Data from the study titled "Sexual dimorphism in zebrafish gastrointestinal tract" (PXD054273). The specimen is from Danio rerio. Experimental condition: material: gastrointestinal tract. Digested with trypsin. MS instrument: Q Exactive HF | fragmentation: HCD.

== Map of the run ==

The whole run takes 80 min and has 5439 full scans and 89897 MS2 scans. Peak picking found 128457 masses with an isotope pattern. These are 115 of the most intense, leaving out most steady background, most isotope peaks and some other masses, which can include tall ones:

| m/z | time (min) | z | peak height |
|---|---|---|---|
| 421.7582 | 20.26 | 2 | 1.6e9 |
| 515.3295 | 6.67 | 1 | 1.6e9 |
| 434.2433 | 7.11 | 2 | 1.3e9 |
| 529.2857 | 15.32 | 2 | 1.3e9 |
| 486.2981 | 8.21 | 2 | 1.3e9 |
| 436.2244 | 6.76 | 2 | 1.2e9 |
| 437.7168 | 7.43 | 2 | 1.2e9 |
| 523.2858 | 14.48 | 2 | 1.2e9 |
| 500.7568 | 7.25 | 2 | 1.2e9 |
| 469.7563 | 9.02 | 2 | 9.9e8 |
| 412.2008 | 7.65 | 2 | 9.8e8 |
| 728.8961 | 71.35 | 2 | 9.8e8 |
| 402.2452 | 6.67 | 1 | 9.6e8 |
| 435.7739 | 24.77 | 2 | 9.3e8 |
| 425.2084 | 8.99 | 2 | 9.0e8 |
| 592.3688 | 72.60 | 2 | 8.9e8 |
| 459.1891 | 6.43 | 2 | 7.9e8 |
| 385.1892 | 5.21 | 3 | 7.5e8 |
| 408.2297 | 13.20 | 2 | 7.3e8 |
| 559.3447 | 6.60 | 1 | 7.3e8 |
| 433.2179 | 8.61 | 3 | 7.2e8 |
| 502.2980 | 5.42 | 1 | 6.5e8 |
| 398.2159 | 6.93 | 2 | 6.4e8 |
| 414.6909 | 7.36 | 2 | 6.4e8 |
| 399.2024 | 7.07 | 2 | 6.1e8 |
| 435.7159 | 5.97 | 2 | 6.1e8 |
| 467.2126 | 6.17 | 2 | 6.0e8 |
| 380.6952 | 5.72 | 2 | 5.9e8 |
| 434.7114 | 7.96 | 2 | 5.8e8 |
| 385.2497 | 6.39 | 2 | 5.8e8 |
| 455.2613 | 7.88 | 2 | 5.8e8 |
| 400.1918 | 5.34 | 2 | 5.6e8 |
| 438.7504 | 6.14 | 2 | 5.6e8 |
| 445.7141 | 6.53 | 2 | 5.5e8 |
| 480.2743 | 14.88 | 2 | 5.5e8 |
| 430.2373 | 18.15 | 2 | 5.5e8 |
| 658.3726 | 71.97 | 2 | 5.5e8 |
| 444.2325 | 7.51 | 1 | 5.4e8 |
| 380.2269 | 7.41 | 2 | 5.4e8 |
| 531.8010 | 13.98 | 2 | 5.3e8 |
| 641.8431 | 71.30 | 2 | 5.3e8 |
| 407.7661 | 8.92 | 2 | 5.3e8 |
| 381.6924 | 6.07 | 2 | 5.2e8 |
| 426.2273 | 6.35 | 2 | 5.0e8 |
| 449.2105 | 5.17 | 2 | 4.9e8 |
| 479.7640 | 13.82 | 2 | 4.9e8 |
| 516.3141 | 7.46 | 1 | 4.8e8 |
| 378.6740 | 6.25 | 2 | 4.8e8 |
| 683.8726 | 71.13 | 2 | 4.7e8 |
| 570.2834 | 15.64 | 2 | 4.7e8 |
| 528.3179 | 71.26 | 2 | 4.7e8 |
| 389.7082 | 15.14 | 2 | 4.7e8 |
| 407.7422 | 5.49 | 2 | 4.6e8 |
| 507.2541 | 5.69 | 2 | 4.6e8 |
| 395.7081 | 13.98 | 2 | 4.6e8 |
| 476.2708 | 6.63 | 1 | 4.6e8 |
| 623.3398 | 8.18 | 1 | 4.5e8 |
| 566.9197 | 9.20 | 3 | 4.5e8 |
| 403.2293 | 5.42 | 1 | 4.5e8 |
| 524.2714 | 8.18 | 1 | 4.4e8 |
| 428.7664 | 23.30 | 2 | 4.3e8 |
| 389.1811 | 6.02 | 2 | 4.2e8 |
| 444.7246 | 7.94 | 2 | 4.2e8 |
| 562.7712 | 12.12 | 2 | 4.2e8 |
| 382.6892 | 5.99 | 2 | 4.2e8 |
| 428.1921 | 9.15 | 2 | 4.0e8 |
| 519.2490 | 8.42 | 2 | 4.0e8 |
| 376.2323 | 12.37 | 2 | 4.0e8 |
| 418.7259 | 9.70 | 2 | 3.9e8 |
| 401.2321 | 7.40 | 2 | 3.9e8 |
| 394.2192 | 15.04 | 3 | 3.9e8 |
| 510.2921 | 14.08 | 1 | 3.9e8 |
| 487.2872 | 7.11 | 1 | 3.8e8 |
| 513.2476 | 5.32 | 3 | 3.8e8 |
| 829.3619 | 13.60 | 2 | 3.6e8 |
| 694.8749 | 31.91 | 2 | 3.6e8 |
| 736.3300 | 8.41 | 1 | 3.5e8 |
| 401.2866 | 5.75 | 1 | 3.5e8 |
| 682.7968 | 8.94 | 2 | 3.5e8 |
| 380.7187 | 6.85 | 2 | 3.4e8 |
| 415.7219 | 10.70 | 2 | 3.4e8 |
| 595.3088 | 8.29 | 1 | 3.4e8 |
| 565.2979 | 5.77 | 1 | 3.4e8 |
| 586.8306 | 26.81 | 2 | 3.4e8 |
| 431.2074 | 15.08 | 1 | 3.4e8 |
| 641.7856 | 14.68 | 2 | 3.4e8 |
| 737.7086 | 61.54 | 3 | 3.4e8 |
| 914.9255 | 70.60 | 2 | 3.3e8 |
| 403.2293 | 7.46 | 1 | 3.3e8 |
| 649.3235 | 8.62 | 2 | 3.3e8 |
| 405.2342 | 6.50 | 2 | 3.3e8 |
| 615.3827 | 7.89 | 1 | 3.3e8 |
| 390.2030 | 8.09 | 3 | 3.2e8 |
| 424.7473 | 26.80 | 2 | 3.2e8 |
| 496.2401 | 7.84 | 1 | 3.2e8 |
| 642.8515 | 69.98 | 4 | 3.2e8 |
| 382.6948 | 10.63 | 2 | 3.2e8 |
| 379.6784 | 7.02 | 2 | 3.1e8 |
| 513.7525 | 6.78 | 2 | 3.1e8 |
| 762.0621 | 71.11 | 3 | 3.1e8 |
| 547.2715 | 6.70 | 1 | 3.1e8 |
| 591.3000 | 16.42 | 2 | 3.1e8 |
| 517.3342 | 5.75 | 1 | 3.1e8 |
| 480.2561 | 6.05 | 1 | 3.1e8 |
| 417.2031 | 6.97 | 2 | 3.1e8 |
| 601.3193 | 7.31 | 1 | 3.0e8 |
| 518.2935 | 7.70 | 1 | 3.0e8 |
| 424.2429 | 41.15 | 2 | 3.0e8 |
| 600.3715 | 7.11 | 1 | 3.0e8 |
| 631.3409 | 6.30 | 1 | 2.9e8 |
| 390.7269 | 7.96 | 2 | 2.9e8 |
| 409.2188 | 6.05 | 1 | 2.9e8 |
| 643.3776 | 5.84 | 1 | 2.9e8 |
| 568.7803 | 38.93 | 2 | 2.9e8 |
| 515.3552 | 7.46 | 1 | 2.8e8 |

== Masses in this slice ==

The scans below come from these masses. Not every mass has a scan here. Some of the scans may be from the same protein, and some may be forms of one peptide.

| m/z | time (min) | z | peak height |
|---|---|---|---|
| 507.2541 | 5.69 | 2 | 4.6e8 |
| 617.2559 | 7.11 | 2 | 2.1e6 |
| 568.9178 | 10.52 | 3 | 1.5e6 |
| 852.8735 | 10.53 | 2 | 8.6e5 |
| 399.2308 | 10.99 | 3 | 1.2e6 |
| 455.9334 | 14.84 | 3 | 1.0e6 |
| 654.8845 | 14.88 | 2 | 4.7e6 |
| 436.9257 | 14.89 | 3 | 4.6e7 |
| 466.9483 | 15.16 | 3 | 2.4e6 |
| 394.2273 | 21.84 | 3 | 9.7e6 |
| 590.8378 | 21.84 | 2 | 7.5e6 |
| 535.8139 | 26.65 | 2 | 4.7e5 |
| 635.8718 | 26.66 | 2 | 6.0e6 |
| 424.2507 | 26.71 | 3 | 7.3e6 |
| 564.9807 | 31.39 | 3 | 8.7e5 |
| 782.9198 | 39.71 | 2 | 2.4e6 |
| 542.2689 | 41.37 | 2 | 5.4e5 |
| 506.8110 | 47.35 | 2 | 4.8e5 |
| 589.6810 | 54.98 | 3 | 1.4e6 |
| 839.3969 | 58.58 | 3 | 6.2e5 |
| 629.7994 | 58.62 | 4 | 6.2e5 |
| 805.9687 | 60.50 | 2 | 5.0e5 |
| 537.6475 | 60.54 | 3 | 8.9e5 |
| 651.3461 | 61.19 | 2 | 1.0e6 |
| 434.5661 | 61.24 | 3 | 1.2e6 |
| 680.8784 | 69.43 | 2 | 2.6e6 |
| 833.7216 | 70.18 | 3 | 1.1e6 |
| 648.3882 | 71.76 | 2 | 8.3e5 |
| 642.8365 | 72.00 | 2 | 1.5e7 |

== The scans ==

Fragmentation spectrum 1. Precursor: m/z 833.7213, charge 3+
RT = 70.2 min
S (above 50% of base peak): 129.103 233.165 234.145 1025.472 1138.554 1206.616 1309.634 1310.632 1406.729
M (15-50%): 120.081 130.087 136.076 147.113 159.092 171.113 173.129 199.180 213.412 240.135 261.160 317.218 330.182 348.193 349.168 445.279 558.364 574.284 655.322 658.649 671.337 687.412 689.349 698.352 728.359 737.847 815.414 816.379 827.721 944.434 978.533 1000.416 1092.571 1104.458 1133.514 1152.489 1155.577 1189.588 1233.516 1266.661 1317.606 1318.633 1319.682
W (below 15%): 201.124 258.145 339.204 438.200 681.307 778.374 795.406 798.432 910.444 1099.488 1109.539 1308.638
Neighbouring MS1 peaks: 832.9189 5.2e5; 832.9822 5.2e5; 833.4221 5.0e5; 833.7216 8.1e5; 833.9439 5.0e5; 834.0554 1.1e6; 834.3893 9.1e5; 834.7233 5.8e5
Candidate peptides:
* [Gln->pyro-Glu]-QLWDLRDDLKEC[Carbamidomethyl]ESGPPQDSK 99%
Assignments: 147.113 is y1, 234.145 is y2, 574.284 is y5, 671.337 is y6, 728.359 is y7, 944.434 is y9, 1104.458 is y10, 1233.516 is y11, 681.307 is y12 2+, 737.847 is y13 2+, 910.444 is b7, 1025.472 is b8, 1138.554 is b9, 1266.661 is b10, 698.352 is b11 2+, 1133.514 is b19 2+, 129.103 is y1-H2O, 130.087 is y1-NH3, 689.349 is b11-H2O 2+, 827.721 is precursor-H2O 3+, 438.200 is int. PPQD, 159.092 is imm(W)

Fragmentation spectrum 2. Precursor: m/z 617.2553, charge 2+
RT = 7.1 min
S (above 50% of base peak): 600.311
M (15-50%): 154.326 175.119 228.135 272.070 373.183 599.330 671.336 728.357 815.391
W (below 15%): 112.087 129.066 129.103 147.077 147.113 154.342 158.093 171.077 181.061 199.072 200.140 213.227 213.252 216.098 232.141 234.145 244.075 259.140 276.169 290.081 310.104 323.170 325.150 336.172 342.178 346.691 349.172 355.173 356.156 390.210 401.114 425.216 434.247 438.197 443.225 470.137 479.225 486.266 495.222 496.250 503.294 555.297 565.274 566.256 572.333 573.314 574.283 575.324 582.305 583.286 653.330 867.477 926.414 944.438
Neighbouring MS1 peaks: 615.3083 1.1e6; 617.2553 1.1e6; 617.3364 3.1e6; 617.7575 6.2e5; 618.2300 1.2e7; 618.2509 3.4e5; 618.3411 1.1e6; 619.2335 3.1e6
Relative to scan 1, the neutral mass is about 1265.65 Da lighter. Recurring here: that scan's y1, y2, y5, y6, y7 and y9.
Candidate peptides:
* EC[Carbamidomethyl]ESGPPQDSK 99%
Assignments: 147.113 is y1, 234.145 is y2, 349.172 is y3, 574.283 is y5, 671.336 is y6, 336.172 is y6 2+, 728.357 is y7, 815.391 is y8, 944.438 is y9, 290.081 is b2, 129.103 is y1-H2O, 653.330 is y6-H2O, 926.414 is y9-H2O, 272.070 is b2-H2O, 401.114 is b3-H2O, 323.170 is int. PPQ, 438.197 is int. PPQD

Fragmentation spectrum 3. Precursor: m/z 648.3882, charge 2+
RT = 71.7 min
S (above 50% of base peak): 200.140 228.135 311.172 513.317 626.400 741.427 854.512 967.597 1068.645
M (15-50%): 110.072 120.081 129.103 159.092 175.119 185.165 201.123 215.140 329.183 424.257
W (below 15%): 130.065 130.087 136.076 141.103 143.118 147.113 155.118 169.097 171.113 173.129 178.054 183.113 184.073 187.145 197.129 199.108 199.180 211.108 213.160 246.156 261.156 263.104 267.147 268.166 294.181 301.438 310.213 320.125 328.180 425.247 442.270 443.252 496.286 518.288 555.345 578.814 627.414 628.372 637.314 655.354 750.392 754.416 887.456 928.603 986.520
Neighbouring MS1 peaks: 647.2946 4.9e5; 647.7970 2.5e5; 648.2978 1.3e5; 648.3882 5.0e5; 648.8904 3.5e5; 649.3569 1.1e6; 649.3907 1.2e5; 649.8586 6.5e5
Candidate peptides:
* NLTLIDLPGIAR 99%
Assignments: 175.119 is y1, 246.156 is y2, 513.317 is y5, 626.400 is y6, 741.427 is y7, 854.512 is y8, 967.597 is y9, 1068.645 is y10, 228.135 is b2, 329.183 is b3, 442.270 is b4, 496.286 is y5-NH3, 211.108 is b2-NH3, 311.172 is b3-H2O, 424.257 is b4-H2O, 200.140 is a2, 143.118 is int. GI-CO, 171.113 is int. GI, 187.145 is int. LT-CO, 197.129 is int. LT-H2O, 215.140 is int. LT, 268.166 is int. LPG, 443.252 is int. TLID

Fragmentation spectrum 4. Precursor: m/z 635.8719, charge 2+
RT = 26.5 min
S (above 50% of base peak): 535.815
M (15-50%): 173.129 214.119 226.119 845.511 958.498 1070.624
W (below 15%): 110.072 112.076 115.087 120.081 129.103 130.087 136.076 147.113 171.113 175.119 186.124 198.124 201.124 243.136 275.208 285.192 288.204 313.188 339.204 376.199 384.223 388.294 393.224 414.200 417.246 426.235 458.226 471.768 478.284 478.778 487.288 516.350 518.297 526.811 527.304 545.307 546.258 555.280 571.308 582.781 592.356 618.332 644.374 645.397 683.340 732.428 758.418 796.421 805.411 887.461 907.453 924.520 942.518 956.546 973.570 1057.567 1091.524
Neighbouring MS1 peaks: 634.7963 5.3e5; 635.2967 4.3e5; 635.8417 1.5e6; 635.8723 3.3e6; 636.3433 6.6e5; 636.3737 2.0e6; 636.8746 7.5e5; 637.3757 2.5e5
Candidate peptides:
* SLPQLSEQIKK 99%
Assignments: 147.113 is y1, 275.208 is y2, 388.294 is y3, 516.350 is y4, 645.397 is y5, 732.428 is y6, 845.511 is y7, 973.570 is y8, 487.288 is y8 2+, 1070.624 is y9, 535.815 is y9 2+, 592.356 is y10 2+, 201.124 is b2, 426.235 is b4, 129.103 is y1-H2O, 130.087 is y1-NH3, 956.546 is y8-NH3, 478.284 is y8-H2O 2+, 478.778 is y8-NH3 2+, 526.811 is y9-H2O 2+, 527.304 is y9-NH3 2+, 173.129 is a2, 198.124 is int. PQ-CO, 226.119 is int. PQ, 339.204 is int. LPQ, 458.226 is int. QLSE, 555.280 is int. PQLSE, 683.340 is int. PQLSEQ

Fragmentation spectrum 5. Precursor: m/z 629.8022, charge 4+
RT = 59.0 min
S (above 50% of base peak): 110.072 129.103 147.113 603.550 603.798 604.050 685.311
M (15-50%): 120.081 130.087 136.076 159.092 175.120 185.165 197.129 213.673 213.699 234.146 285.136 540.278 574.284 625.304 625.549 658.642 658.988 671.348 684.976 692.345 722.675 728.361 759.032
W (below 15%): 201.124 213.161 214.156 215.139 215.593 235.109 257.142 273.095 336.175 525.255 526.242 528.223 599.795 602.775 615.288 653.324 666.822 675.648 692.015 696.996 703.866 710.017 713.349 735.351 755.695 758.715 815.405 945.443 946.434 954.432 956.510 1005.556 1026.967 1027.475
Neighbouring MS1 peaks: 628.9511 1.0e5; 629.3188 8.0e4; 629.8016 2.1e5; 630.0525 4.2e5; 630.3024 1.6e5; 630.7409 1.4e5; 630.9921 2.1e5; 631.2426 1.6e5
Against scan 1, the neutral mass is about 17.04 Da heavier. Shared peaks include scan 1's y1, y2, y5, y6 and y7.
Candidate peptides:
* QLWDLRDDLKEC[Carbamidomethyl]ESGPPQDSK 90%
Assignments: 147.113 is y1, 234.146 is y2, 574.284 is y5, 671.348 is y6, 336.175 is y6 2+, 728.361 is y7, 815.405 is y8, 658.642 is y17 3+, 696.996 is y18 3+, 759.032 is y19 3+, 129.103 is y1-H2O, 130.087 is y1-NH3, 653.324 is y6-H2O, 525.255 is b4-H2O, 526.242 is b4-NH3, 214.156 is a2, 625.304 is precursor-H2O 4+, 625.549 is precursor-NH3 4+, 159.092 is imm(W)

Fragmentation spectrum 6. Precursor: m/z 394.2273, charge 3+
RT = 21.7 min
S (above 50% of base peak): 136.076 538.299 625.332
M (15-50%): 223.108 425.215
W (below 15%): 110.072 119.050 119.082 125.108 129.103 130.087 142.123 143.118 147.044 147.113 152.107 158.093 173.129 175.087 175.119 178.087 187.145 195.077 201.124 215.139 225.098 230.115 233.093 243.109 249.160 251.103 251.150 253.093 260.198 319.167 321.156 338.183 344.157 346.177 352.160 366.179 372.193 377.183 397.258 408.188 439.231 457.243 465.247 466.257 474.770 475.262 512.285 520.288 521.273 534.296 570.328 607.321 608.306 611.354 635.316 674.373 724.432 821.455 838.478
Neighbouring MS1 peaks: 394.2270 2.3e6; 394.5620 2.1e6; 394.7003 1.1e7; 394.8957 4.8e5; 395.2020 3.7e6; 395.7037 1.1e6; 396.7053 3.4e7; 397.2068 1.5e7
Candidate peptides:
* LTQNLVDHIK 90%
Assignments: 147.113 is y1, 260.198 is y2, 397.258 is y3, 512.285 is y4, 611.354 is y5, 724.432 is y6, 838.478 is y7, 534.296 is y9 2+, 215.139 is b2, 457.243 is b4, 570.328 is b5, 129.103 is y1-H2O, 130.087 is y1-NH3, 821.455 is y7-NH3, 474.770 is y8-H2O 2+, 475.262 is y8-NH3 2+, 439.231 is b4-H2O, 187.145 is a2, 110.072 is imm(H)

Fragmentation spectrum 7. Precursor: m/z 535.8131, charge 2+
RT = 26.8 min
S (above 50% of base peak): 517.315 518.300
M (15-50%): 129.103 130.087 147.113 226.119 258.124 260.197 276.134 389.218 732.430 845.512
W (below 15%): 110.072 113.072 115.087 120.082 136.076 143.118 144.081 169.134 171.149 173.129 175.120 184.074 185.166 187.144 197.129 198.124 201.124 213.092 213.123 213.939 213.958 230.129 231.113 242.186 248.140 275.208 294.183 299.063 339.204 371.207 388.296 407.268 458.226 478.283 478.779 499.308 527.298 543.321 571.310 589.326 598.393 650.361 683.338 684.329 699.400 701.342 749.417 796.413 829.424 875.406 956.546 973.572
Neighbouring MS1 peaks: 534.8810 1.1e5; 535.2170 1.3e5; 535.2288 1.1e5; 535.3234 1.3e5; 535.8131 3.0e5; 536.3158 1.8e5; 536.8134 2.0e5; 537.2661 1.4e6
Relative to scan 4, this peptide measures about 200.12 Da lighter. The two peak together, so the shorter may have broken off the longer in the ion source. The peaks in common include scan 4's y1, y2, y3, y6, y7 and y8. Shifted by that mass: scan 4's b4 to 226.119 (b2 here).
Candidate peptides:
* PQLSEQIKK 99%
Assignments: 147.113 is y1, 275.208 is y2, 388.296 is y3, 732.430 is y6, 845.512 is y7, 973.572 is y8, 226.119 is b2, 339.204 is b3, 683.338 is b6, 129.103 is y1-H2O, 130.087 is y1-NH3, 956.546 is y8-NH3, 478.283 is y8-H2O 2+, 478.779 is y8-NH3 2+, 198.124 is a2, 527.298 is precursor-NH3 2+, 458.226 is int. QLSE

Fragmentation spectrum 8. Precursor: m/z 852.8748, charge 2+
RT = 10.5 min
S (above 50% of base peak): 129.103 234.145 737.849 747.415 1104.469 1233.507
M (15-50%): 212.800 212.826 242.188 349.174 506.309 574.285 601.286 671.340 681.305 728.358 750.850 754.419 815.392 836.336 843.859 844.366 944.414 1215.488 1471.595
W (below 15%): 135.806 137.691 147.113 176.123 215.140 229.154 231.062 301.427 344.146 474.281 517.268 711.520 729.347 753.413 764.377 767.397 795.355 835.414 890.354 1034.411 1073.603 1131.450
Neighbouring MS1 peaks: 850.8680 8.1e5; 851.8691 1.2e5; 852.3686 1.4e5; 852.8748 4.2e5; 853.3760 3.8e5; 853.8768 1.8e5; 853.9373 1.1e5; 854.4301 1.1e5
Relative to scan 2, this peptide measures about 471.24 Da heavier. The peaks in common include that scan's y1, y2, y3, y5, y6, y7 and y8.
Candidate peptides:
* DDLKEC[Carbamidomethyl]ESGPPQDSK 99%
Assignments: 147.113 is y1, 234.145 is y2, 349.174 is y3, 574.285 is y5, 671.340 is y6, 728.358 is y7, 815.392 is y8, 1104.469 is y10, 1233.507 is y11, 681.305 is y12 2+, 737.849 is y13 2+, 795.355 is y14 2+, 231.062 is b2, 344.146 is b3, 601.286 is b5, 890.354 is b7, 1034.411 is b9, 1131.450 is b10, 1471.595 is b13, 129.103 is y1-H2O, 1215.488 is y11-H2O, 843.859 is precursor-H2O 2+, 844.366 is precursor-NH3 2+, 242.188 is int. LK

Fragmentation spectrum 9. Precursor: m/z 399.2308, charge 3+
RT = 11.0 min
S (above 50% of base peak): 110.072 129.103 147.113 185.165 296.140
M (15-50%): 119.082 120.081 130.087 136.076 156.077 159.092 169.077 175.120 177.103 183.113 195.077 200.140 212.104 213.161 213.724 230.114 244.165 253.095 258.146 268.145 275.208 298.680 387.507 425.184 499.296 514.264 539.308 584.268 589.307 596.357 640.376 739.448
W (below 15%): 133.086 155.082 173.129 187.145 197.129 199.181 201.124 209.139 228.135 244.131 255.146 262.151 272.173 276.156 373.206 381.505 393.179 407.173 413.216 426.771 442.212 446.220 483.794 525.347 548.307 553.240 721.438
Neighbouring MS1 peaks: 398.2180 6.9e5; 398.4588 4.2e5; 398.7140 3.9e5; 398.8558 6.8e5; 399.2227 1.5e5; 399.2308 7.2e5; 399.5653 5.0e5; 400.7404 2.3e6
Candidate peptides:
* TQNLVDHIKK 99%
Assignments: 147.113 is y1, 275.208 is y2, 525.347 is y4, 640.376 is y5, 739.448 is y6, 426.771 is y7 2+, 483.794 is y8 2+, 230.114 is b2, 129.103 is y1-H2O, 130.087 is y1-NH3, 721.438 is y6-H2O, 539.308 is y9-NH3 2+, 212.104 is b2-H2O, 110.072 is imm(H)

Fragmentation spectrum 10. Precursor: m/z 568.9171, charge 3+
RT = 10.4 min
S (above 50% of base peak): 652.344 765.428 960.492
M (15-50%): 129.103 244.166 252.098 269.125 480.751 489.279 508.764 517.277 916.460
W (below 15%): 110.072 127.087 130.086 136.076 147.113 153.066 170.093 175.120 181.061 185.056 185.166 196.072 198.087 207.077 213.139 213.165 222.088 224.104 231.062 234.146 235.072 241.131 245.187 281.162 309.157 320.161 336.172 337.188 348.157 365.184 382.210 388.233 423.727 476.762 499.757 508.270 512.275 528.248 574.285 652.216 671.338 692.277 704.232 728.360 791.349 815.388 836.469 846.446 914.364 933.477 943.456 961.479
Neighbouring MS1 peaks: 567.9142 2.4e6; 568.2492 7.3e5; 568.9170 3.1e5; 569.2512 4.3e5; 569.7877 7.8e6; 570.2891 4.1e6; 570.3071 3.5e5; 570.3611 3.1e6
The same neutral mass as scan 8, in a different charge state and at about the same time. The peaks in common include scan 8's b2, y1, y2, y5, y6, y7 and y8.
Candidate peptides:
* DDLKEC[Carbamidomethyl]ESGPPQDSK 90%
Assignments: 147.113 is y1, 234.146 is y2, 574.285 is y5, 671.338 is y6, 336.172 is y6 2+, 728.360 is y7, 815.388 is y8, 231.062 is b2, 129.103 is y1-H2O, 130.086 is y1-NH3

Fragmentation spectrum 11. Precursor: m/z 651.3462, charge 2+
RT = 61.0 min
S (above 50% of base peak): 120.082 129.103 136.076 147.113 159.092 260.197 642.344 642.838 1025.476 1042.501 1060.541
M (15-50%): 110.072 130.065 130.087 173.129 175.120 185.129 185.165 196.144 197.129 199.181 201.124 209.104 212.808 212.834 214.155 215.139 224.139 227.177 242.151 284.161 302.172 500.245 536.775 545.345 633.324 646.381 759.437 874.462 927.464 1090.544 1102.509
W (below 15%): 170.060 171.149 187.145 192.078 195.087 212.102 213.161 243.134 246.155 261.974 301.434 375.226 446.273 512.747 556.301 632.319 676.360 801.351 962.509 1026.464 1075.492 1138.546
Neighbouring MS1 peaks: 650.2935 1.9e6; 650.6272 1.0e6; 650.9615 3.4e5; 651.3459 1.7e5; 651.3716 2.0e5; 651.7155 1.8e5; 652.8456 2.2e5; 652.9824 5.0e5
Candidate peptides:
* QLWDLRDDLK 98%
Assignments: 147.113 is y1, 260.197 is y2, 375.226 is y3, 759.437 is y6, 874.462 is y7, 1060.541 is y8, 242.151 is b2, 927.464 is b7, 1042.501 is b8, 129.103 is y1-H2O, 130.087 is y1-NH3, 224.139 is b2-H2O, 1025.476 is b8-NH3, 512.747 is b8-H2O 2+, 1138.546 is b9-NH3, 214.155 is a2, 642.344 is precursor-H2O 2+, 642.838 is precursor-NH3 2+, 500.245 is int. DLRD, 159.092 is imm(W)

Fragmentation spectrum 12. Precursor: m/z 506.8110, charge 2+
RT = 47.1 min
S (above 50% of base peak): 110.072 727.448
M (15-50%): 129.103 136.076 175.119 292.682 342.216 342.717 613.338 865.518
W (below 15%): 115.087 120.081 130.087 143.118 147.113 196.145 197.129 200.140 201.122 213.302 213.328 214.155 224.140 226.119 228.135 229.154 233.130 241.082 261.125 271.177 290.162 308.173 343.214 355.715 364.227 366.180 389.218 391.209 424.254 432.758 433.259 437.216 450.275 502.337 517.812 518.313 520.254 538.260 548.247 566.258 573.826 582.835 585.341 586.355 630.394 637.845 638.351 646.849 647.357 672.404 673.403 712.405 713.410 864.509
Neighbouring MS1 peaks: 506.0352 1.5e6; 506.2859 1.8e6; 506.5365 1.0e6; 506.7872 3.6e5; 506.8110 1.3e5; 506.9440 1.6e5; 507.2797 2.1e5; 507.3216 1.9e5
Candidate peptides:
* NILAIVQNK 45%
Assignments: 147.113 is y1, 389.218 is y3, 672.404 is y6, 228.135 is b2, 129.103 is y1-H2O, 130.087 is y1-NH3, 200.140 is a2
Likely also present: QLKPYVEEGLHPQTIIR/4 at m/z 506.04, with 175.119 is y1, 502.337 is y4, 630.394 is y5, 727.448 is y6, 864.509 is y7

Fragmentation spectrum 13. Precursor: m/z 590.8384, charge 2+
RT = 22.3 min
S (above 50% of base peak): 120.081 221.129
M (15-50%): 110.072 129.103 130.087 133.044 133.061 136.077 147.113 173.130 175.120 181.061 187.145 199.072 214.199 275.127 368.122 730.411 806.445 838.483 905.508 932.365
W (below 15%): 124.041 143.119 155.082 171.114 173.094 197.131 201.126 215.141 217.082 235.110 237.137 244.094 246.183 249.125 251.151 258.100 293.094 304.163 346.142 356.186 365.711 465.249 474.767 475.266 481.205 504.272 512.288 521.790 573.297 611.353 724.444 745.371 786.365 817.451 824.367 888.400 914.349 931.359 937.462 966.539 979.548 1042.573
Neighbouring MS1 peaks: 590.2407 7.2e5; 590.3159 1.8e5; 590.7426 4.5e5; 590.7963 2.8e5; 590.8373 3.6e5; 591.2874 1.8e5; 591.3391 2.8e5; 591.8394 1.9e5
Same neutral mass as scan 6, at another charge. Recurring here: that scan's b2, y1, y4, y5, y6 and y7.
Candidate peptides:
* LTQNLVDHIK 99%
Assignments: 147.113 is y1, 512.288 is y4, 611.353 is y5, 724.444 is y6, 838.483 is y7, 966.539 is y8, 215.141 is b2, 129.103 is y1-H2O, 130.087 is y1-NH3, 474.767 is y8-H2O 2+, 475.266 is y8-NH3 2+, 197.131 is b2-H2O, 187.145 is a2, 110.072 is imm(H)

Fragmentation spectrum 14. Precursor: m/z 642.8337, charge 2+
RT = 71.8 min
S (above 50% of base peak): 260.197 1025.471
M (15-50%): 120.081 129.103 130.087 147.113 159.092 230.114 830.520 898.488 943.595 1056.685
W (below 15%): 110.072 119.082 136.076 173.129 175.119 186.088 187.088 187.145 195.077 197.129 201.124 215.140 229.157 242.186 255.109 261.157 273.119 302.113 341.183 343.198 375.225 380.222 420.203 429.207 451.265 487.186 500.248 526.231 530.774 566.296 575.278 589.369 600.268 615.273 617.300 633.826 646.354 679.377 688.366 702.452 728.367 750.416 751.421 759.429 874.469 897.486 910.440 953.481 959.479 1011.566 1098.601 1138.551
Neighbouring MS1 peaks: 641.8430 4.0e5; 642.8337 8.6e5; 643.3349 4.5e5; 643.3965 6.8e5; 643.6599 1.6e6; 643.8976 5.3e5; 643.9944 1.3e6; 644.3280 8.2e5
Against scan 11, this peptide measures about 17.02 Da lighter. Recurring here: scan 11's y1, y2, y3 and y7. Shifted by that mass: scan 11's b7 to 910.440, b8 to 1025.471.
Candidate peptides:
* [Gln->pyro-Glu]-QLWDLRDDLK 99%
Assignments: 147.113 is y1, 260.197 is y2, 375.225 is y3, 646.354 is y5, 380.222 is y6 2+, 874.469 is y7, 530.774 is y8 2+, 526.231 is b4, 910.440 is b7, 1025.471 is b8, 1138.551 is b9, 129.103 is y1-H2O, 130.087 is y1-NH3, 242.186 is y2-H2O, 197.129 is a2, 633.826 is precursor-H2O 2+, 302.113 is int. WD, 500.248 is int. DLRD, 159.092 is imm(W)
Likely also present: ANSLFALDLYR/2 at m/z 641.84, with 175.119 is y1, 186.088 is b2, 273.119 is b3, 451.265 is y3, 566.296 is y4, 679.377 is y5, 750.416 is y6, 897.486 is y7

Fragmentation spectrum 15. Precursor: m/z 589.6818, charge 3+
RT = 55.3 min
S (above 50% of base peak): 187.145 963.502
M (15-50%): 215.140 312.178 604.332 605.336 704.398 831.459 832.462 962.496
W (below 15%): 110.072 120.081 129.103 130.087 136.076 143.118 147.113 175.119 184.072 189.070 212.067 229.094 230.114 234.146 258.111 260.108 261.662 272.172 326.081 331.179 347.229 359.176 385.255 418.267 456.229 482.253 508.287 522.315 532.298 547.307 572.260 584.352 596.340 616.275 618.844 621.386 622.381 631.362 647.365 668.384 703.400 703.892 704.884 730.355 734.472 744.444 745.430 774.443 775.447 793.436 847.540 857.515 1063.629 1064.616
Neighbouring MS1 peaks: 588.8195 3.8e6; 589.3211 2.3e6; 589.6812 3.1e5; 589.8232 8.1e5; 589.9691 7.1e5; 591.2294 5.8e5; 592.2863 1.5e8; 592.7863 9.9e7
Candidate peptides:
* RVFEVILQNHVATLK 60%
Assignments: 147.113 is y1, 532.298 is b4, 631.362 is b5, 744.444 is b6, 857.515 is b7, 618.844 is b10 2+, 668.384 is b11 2+, 703.892 is b12 2+, 129.103 is y1-H2O, 130.087 is y1-NH3, 745.430 is b13-H2O 2+, 110.072 is imm(H), 120.081 is imm(F)

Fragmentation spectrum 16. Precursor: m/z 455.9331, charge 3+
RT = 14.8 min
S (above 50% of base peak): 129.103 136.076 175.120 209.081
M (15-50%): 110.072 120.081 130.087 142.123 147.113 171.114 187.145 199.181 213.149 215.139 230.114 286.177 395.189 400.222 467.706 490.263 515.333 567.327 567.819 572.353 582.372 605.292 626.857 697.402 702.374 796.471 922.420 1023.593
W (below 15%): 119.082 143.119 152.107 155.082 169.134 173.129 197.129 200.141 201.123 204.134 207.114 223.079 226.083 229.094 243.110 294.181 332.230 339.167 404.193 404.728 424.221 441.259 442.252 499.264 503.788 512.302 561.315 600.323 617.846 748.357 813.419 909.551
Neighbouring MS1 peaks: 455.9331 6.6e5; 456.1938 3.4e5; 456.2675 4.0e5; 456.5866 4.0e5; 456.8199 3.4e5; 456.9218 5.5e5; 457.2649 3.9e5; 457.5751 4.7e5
Relative to scan 13, this peptide measures about 185.12 Da heavier. The peaks in common include that scan's b2 and y1. Shifted by that mass: that scan's y4 to 697.402 (y5 here), y5 to 796.471 (y6 here), y6 to 909.551 (y7 here), y7 to 1023.593 (y8 here).
Candidate peptides:
* LTQNLVDHIK[Carbamidomethyl]K 70%
Assignments: 147.113 is y1, 332.230 is y2, 582.372 is y4, 697.402 is y5, 796.471 is y6, 909.551 is y7, 1023.593 is y8, 512.302 is y8 2+, 626.857 is y10 2+, 215.139 is b2, 129.103 is y1-H2O, 130.087 is y1-NH3, 503.788 is y8-NH3 2+, 567.327 is y9-H2O 2+, 567.819 is y9-NH3 2+, 617.846 is y10-H2O 2+, 197.129 is b2-H2O, 187.145 is a2, 110.072 is imm(H)

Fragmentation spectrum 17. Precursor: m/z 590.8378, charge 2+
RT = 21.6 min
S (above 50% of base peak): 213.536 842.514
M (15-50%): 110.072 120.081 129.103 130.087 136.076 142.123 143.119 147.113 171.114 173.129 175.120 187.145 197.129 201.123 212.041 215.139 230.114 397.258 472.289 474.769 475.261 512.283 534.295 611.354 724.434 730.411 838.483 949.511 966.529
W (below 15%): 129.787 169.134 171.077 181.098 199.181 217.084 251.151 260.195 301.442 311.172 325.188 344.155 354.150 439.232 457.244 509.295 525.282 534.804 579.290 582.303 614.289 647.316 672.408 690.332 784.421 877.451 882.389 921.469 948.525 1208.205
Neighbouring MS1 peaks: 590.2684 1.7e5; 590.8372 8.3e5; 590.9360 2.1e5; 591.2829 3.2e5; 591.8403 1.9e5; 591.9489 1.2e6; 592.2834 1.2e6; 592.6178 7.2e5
Same neutral mass as scan 6, at another charge and at about the same time. The peaks in common include that scan's y1, y2, y3, y4, y5, y6, y7 and y9 2+.
Candidate peptides:
* LTQNLVDHIK 99%
Assignments: 147.113 is y1, 260.195 is y2, 397.258 is y3, 512.283 is y4, 611.354 is y5, 724.434 is y6, 838.483 is y7, 966.529 is y8, 534.295 is y9 2+, 215.139 is b2, 457.244 is b4, 784.421 is b7, 921.469 is b8, 129.103 is y1-H2O, 130.087 is y1-NH3, 948.525 is y8-H2O, 949.511 is y8-NH3, 474.769 is y8-H2O 2+, 475.261 is y8-NH3 2+, 525.282 is y9-H2O 2+, 197.129 is b2-H2O, 325.188 is b3-H2O, 439.232 is b4-H2O, 187.145 is a2, 230.114 is int. TQ, 251.151 is int. HI, 344.155 is int. TQN, 110.072 is imm(H)

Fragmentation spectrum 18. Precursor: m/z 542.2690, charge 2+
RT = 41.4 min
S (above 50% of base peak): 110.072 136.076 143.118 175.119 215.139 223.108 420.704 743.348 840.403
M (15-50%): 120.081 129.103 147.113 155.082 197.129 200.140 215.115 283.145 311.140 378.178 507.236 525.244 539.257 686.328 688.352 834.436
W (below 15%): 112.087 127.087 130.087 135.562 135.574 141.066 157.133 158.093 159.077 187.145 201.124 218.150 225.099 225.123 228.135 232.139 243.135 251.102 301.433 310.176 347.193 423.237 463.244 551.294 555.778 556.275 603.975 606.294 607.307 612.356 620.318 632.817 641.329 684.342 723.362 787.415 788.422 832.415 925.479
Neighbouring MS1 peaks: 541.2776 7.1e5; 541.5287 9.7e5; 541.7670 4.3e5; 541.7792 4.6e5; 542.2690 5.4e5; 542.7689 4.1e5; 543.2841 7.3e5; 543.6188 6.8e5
Candidate peptides:
* ELPGFSNYR isolated at M+1 99%
Assignments: 175.119 is y1, 539.257 is y4, 686.328 is y5, 743.348 is y6, 840.403 is y7, 420.704 is y7 2+, 243.135 is b2, 158.093 is y1-NH3, 225.123 is b2-H2O, 215.139 is a2, 127.087 is int. PG-CO, 155.082 is int. PG, 112.087 is imm(R-NH3), 120.081 is imm(F), 136.076 is imm(Y)

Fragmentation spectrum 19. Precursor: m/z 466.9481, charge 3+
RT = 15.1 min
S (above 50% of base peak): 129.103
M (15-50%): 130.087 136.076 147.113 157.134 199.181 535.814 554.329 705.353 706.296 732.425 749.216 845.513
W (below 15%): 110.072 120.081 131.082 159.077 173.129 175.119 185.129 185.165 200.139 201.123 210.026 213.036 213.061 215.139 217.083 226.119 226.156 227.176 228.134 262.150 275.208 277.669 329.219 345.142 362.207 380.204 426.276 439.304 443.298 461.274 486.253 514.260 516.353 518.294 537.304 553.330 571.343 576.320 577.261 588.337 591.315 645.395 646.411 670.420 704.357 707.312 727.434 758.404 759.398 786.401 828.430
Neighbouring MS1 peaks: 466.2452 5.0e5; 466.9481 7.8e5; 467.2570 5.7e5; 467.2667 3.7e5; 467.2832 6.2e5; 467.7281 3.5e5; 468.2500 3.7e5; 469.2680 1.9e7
Against scan 4, the neutral mass is about 128.09 Da heavier. The peaks in common include that scan's y1, y2, y4, y5, y6, y7 and y9 2+. Shifted by that mass: scan 4's b2 to 329.219 (b3 here), b4 to 554.329 (b5 here).
Candidate peptides:
* KSLPQLSEQIKK 99%
Assignments: 147.113 is y1, 275.208 is y2, 516.353 is y4, 645.395 is y5, 732.425 is y6, 845.513 is y7, 535.814 is y9 2+, 329.219 is b3, 426.276 is b4, 554.329 is b5, 277.669 is b5 2+, 129.103 is y1-H2O, 130.087 is y1-NH3, 537.304 is b5-NH3, 461.274 is precursor-NH3 3+, 345.142 is int. SEQ

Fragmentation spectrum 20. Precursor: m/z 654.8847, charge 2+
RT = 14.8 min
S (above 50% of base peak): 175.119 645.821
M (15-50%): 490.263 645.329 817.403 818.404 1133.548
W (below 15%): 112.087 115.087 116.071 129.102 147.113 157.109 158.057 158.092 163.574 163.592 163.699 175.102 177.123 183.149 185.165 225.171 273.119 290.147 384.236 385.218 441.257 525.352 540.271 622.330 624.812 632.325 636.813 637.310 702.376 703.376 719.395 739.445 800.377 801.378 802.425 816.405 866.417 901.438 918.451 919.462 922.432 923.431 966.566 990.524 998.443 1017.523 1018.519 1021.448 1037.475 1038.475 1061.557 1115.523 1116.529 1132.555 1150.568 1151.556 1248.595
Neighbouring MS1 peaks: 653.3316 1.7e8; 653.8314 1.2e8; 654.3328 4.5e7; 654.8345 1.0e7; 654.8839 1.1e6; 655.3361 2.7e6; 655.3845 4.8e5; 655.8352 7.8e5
Against scan 9, this peptide measures about 113.08 Da heavier. The peaks in common include scan 9's y1, y4 and y6.
Candidate peptides:
* LTQNLVDHIKK 90%
Assignments: 147.113 is y1, 525.352 is y4, 739.445 is y6, 966.566 is y8, 129.102 is y1-H2O, 1017.523 is b9-NH3
Likely also present: RLNGPYDTVDR/2 at m/z 653.33, with 175.119 is y1, 290.147 is y2, 384.236 is b3, 441.257 is b4, 490.263 is y4, 816.405 is b7, 922.432 is y8

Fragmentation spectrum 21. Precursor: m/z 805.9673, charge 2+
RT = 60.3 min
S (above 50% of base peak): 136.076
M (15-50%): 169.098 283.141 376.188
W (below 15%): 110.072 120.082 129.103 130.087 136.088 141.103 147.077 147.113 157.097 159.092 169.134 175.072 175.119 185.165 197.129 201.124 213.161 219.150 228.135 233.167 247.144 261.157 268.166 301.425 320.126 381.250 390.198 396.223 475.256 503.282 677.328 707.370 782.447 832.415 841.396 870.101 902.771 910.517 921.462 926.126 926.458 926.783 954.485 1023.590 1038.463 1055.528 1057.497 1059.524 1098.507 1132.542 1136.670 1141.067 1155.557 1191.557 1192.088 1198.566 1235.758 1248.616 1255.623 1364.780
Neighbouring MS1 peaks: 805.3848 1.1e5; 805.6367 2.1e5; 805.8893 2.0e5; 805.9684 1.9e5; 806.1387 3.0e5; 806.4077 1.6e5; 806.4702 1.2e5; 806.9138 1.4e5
Candidate peptides:
* VFEVILQNHVATLK 99%
Assignments: 147.113 is y1, 782.447 is y7, 910.517 is y8, 1023.590 is y9, 1136.670 is y10, 1235.758 is y11, 1364.780 is y12, 247.144 is b2, 376.188 is b3, 475.256 is b4, 129.103 is y1-H2O, 130.087 is y1-NH3, 219.150 is a2, 110.072 is imm(H), 120.082 is imm(F)

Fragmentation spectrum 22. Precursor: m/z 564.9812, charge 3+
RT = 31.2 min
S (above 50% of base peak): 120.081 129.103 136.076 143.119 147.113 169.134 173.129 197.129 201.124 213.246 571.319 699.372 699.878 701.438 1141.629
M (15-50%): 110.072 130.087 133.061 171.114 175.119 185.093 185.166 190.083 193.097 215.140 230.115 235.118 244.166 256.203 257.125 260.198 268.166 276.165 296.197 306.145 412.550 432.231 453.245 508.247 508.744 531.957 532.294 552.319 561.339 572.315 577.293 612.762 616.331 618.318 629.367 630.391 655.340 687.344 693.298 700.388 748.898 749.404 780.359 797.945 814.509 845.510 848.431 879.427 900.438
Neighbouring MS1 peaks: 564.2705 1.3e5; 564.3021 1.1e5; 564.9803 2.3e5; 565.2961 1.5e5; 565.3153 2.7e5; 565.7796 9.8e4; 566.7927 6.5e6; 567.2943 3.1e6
Candidate peptides:
* VPVAGQPDDIANQIKK 90%
Assignments: 147.113 is y1, 630.391 is y5, 701.438 is y6, 814.509 is y7, 1141.629 is y10, 571.319 is y10 2+, 699.372 is y13 2+, 748.898 is y14 2+, 531.957 is y15 3+, 197.129 is b2, 296.197 is b3, 552.319 is b6, 879.427 is b9, 129.103 is y1-H2O, 130.087 is y1-NH3, 655.340 is y12-NH3 2+, 169.134 is a2, 257.125 is int. AGQ, 268.166 is int. PVA, 453.245 is int. PVAGQ, 532.294 is y15 3+ M+1, 699.878 is y13 2+ M+1, 749.404 is y14 2+ M+1

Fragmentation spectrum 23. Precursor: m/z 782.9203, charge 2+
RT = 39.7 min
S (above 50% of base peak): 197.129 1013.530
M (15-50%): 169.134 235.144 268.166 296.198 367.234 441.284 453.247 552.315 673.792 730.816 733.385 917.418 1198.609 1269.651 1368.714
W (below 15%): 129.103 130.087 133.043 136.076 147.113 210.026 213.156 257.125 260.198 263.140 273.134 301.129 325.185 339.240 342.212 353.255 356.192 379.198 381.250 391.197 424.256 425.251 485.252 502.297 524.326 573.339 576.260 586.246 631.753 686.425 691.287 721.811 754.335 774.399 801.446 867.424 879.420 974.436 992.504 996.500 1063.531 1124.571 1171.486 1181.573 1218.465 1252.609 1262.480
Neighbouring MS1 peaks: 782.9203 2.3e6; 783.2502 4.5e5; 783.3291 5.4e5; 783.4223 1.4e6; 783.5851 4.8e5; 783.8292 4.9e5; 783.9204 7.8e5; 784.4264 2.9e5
Compared with scan 22, the neutral mass is about 128.10 Da lighter. Shared peaks include that scan's b2, b3, b6, b9 and y1. Moved by the same mass: scan 22's y5 to 502.297 (y4 here), y6 to 573.339 (y5 here), y7 to 686.425 (y6 here), y10 to 1013.530 (y9 here).
Candidate peptides:
* VPVAGQPDDIANQIK 99%
Assignments: 147.113 is y1, 260.198 is y2, 502.297 is y4, 573.339 is y5, 686.425 is y6, 801.446 is y7, 1013.530 is y9, 1198.609 is y11, 1269.651 is y12, 1368.714 is y13, 733.385 is y14 2+, 197.129 is b2, 296.198 is b3, 367.234 is b4, 424.256 is b5, 552.315 is b6, 879.420 is b9, 992.504 is b10, 1063.531 is b11, 129.103 is y1-H2O, 130.087 is y1-NH3, 996.500 is y9-NH3, 1124.571 is y10-NH3, 1181.573 is y11-NH3, 1252.609 is y12-NH3, 169.134 is a2, 339.240 is a4, 774.399 is precursor-NH3 2+, 257.125 is int. AGQ, 268.166 is int. PVA, 325.185 is int. PVAG, 356.192 is int. NQI, 453.247 is int. PVAGQ

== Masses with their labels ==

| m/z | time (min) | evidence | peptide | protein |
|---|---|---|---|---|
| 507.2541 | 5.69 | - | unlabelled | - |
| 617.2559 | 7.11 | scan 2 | EC[Carbamidomethyl]ESGPPQDSK | mxg |
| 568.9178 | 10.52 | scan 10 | DDLKEC[Carbamidomethyl]ESGPPQDSK | mxg |
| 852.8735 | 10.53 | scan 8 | DDLKEC[Carbamidomethyl]ESGPPQDSK | mxg |
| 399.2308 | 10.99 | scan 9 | TQNLVDHIKK | mxg |
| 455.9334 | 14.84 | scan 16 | LTQNLVDHIK[Carbamidomethyl]K (uncertain) | mxg, if the peptide is right |
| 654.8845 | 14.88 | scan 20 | LTQNLVDHIKK | mxg |
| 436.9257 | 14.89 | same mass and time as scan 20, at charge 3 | LTQNLVDHIKK | mxg |
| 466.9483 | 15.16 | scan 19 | KSLPQLSEQIKK | mxg |
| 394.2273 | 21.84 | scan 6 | LTQNLVDHIK | mxg |
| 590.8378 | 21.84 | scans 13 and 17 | LTQNLVDHIK | mxg |
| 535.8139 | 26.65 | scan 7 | PQLSEQIKK | mxg |
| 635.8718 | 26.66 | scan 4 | SLPQLSEQIKK | mxg |
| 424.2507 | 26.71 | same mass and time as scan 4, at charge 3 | SLPQLSEQIKK | mxg |
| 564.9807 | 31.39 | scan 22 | VPVAGQPDDIANQIKK | mxg |
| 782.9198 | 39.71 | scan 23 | VPVAGQPDDIANQIK | mxg |
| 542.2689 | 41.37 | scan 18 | ELPGFSNYR isolated at M+1 | mxg |
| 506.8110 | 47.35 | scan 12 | NILAIVQNK (only a guess) | mxg, if the peptide is right |
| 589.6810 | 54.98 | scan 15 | RVFEVILQNHVATLK (uncertain) | mxg, if the peptide is right |
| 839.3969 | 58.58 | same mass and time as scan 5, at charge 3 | QLWDLRDDLKEC[Carbamidomethyl]ESGPPQDSK | mxg |
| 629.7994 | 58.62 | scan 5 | QLWDLRDDLKEC[Carbamidomethyl]ESGPPQDSK | mxg |
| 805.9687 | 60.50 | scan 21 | VFEVILQNHVATLK | mxg |
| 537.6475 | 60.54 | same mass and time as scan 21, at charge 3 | VFEVILQNHVATLK | mxg |
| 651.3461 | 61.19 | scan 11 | QLWDLRDDLK | mxg |
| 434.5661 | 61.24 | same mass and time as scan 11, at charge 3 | QLWDLRDDLK | mxg |
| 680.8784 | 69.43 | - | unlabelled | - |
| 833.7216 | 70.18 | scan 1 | [Gln->pyro-Glu]-QLWDLRDDLKEC[Carbamidomethyl]ESGPPQDSK | mxg |
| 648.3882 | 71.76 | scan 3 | NLTLIDLPGIAR | mxg |
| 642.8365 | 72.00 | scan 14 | [Gln->pyro-Glu]-QLWDLRDDLK | mxg |

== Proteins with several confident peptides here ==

- Scans 1, 2, 3, 4, 5, 6, 7, 8, 9, 10, 11, 13, 14, 17, 18, 19, 20, 21, 22 and 23: 15 peptides of Myxovirus (Influenza virus) resistance G isoform X1 (mxg, A0A8M3APM4). These scans cover residues 170-197, 324-366 and 437-459 of its 645 residues. Scans 12, 15 and 16 may belong here too.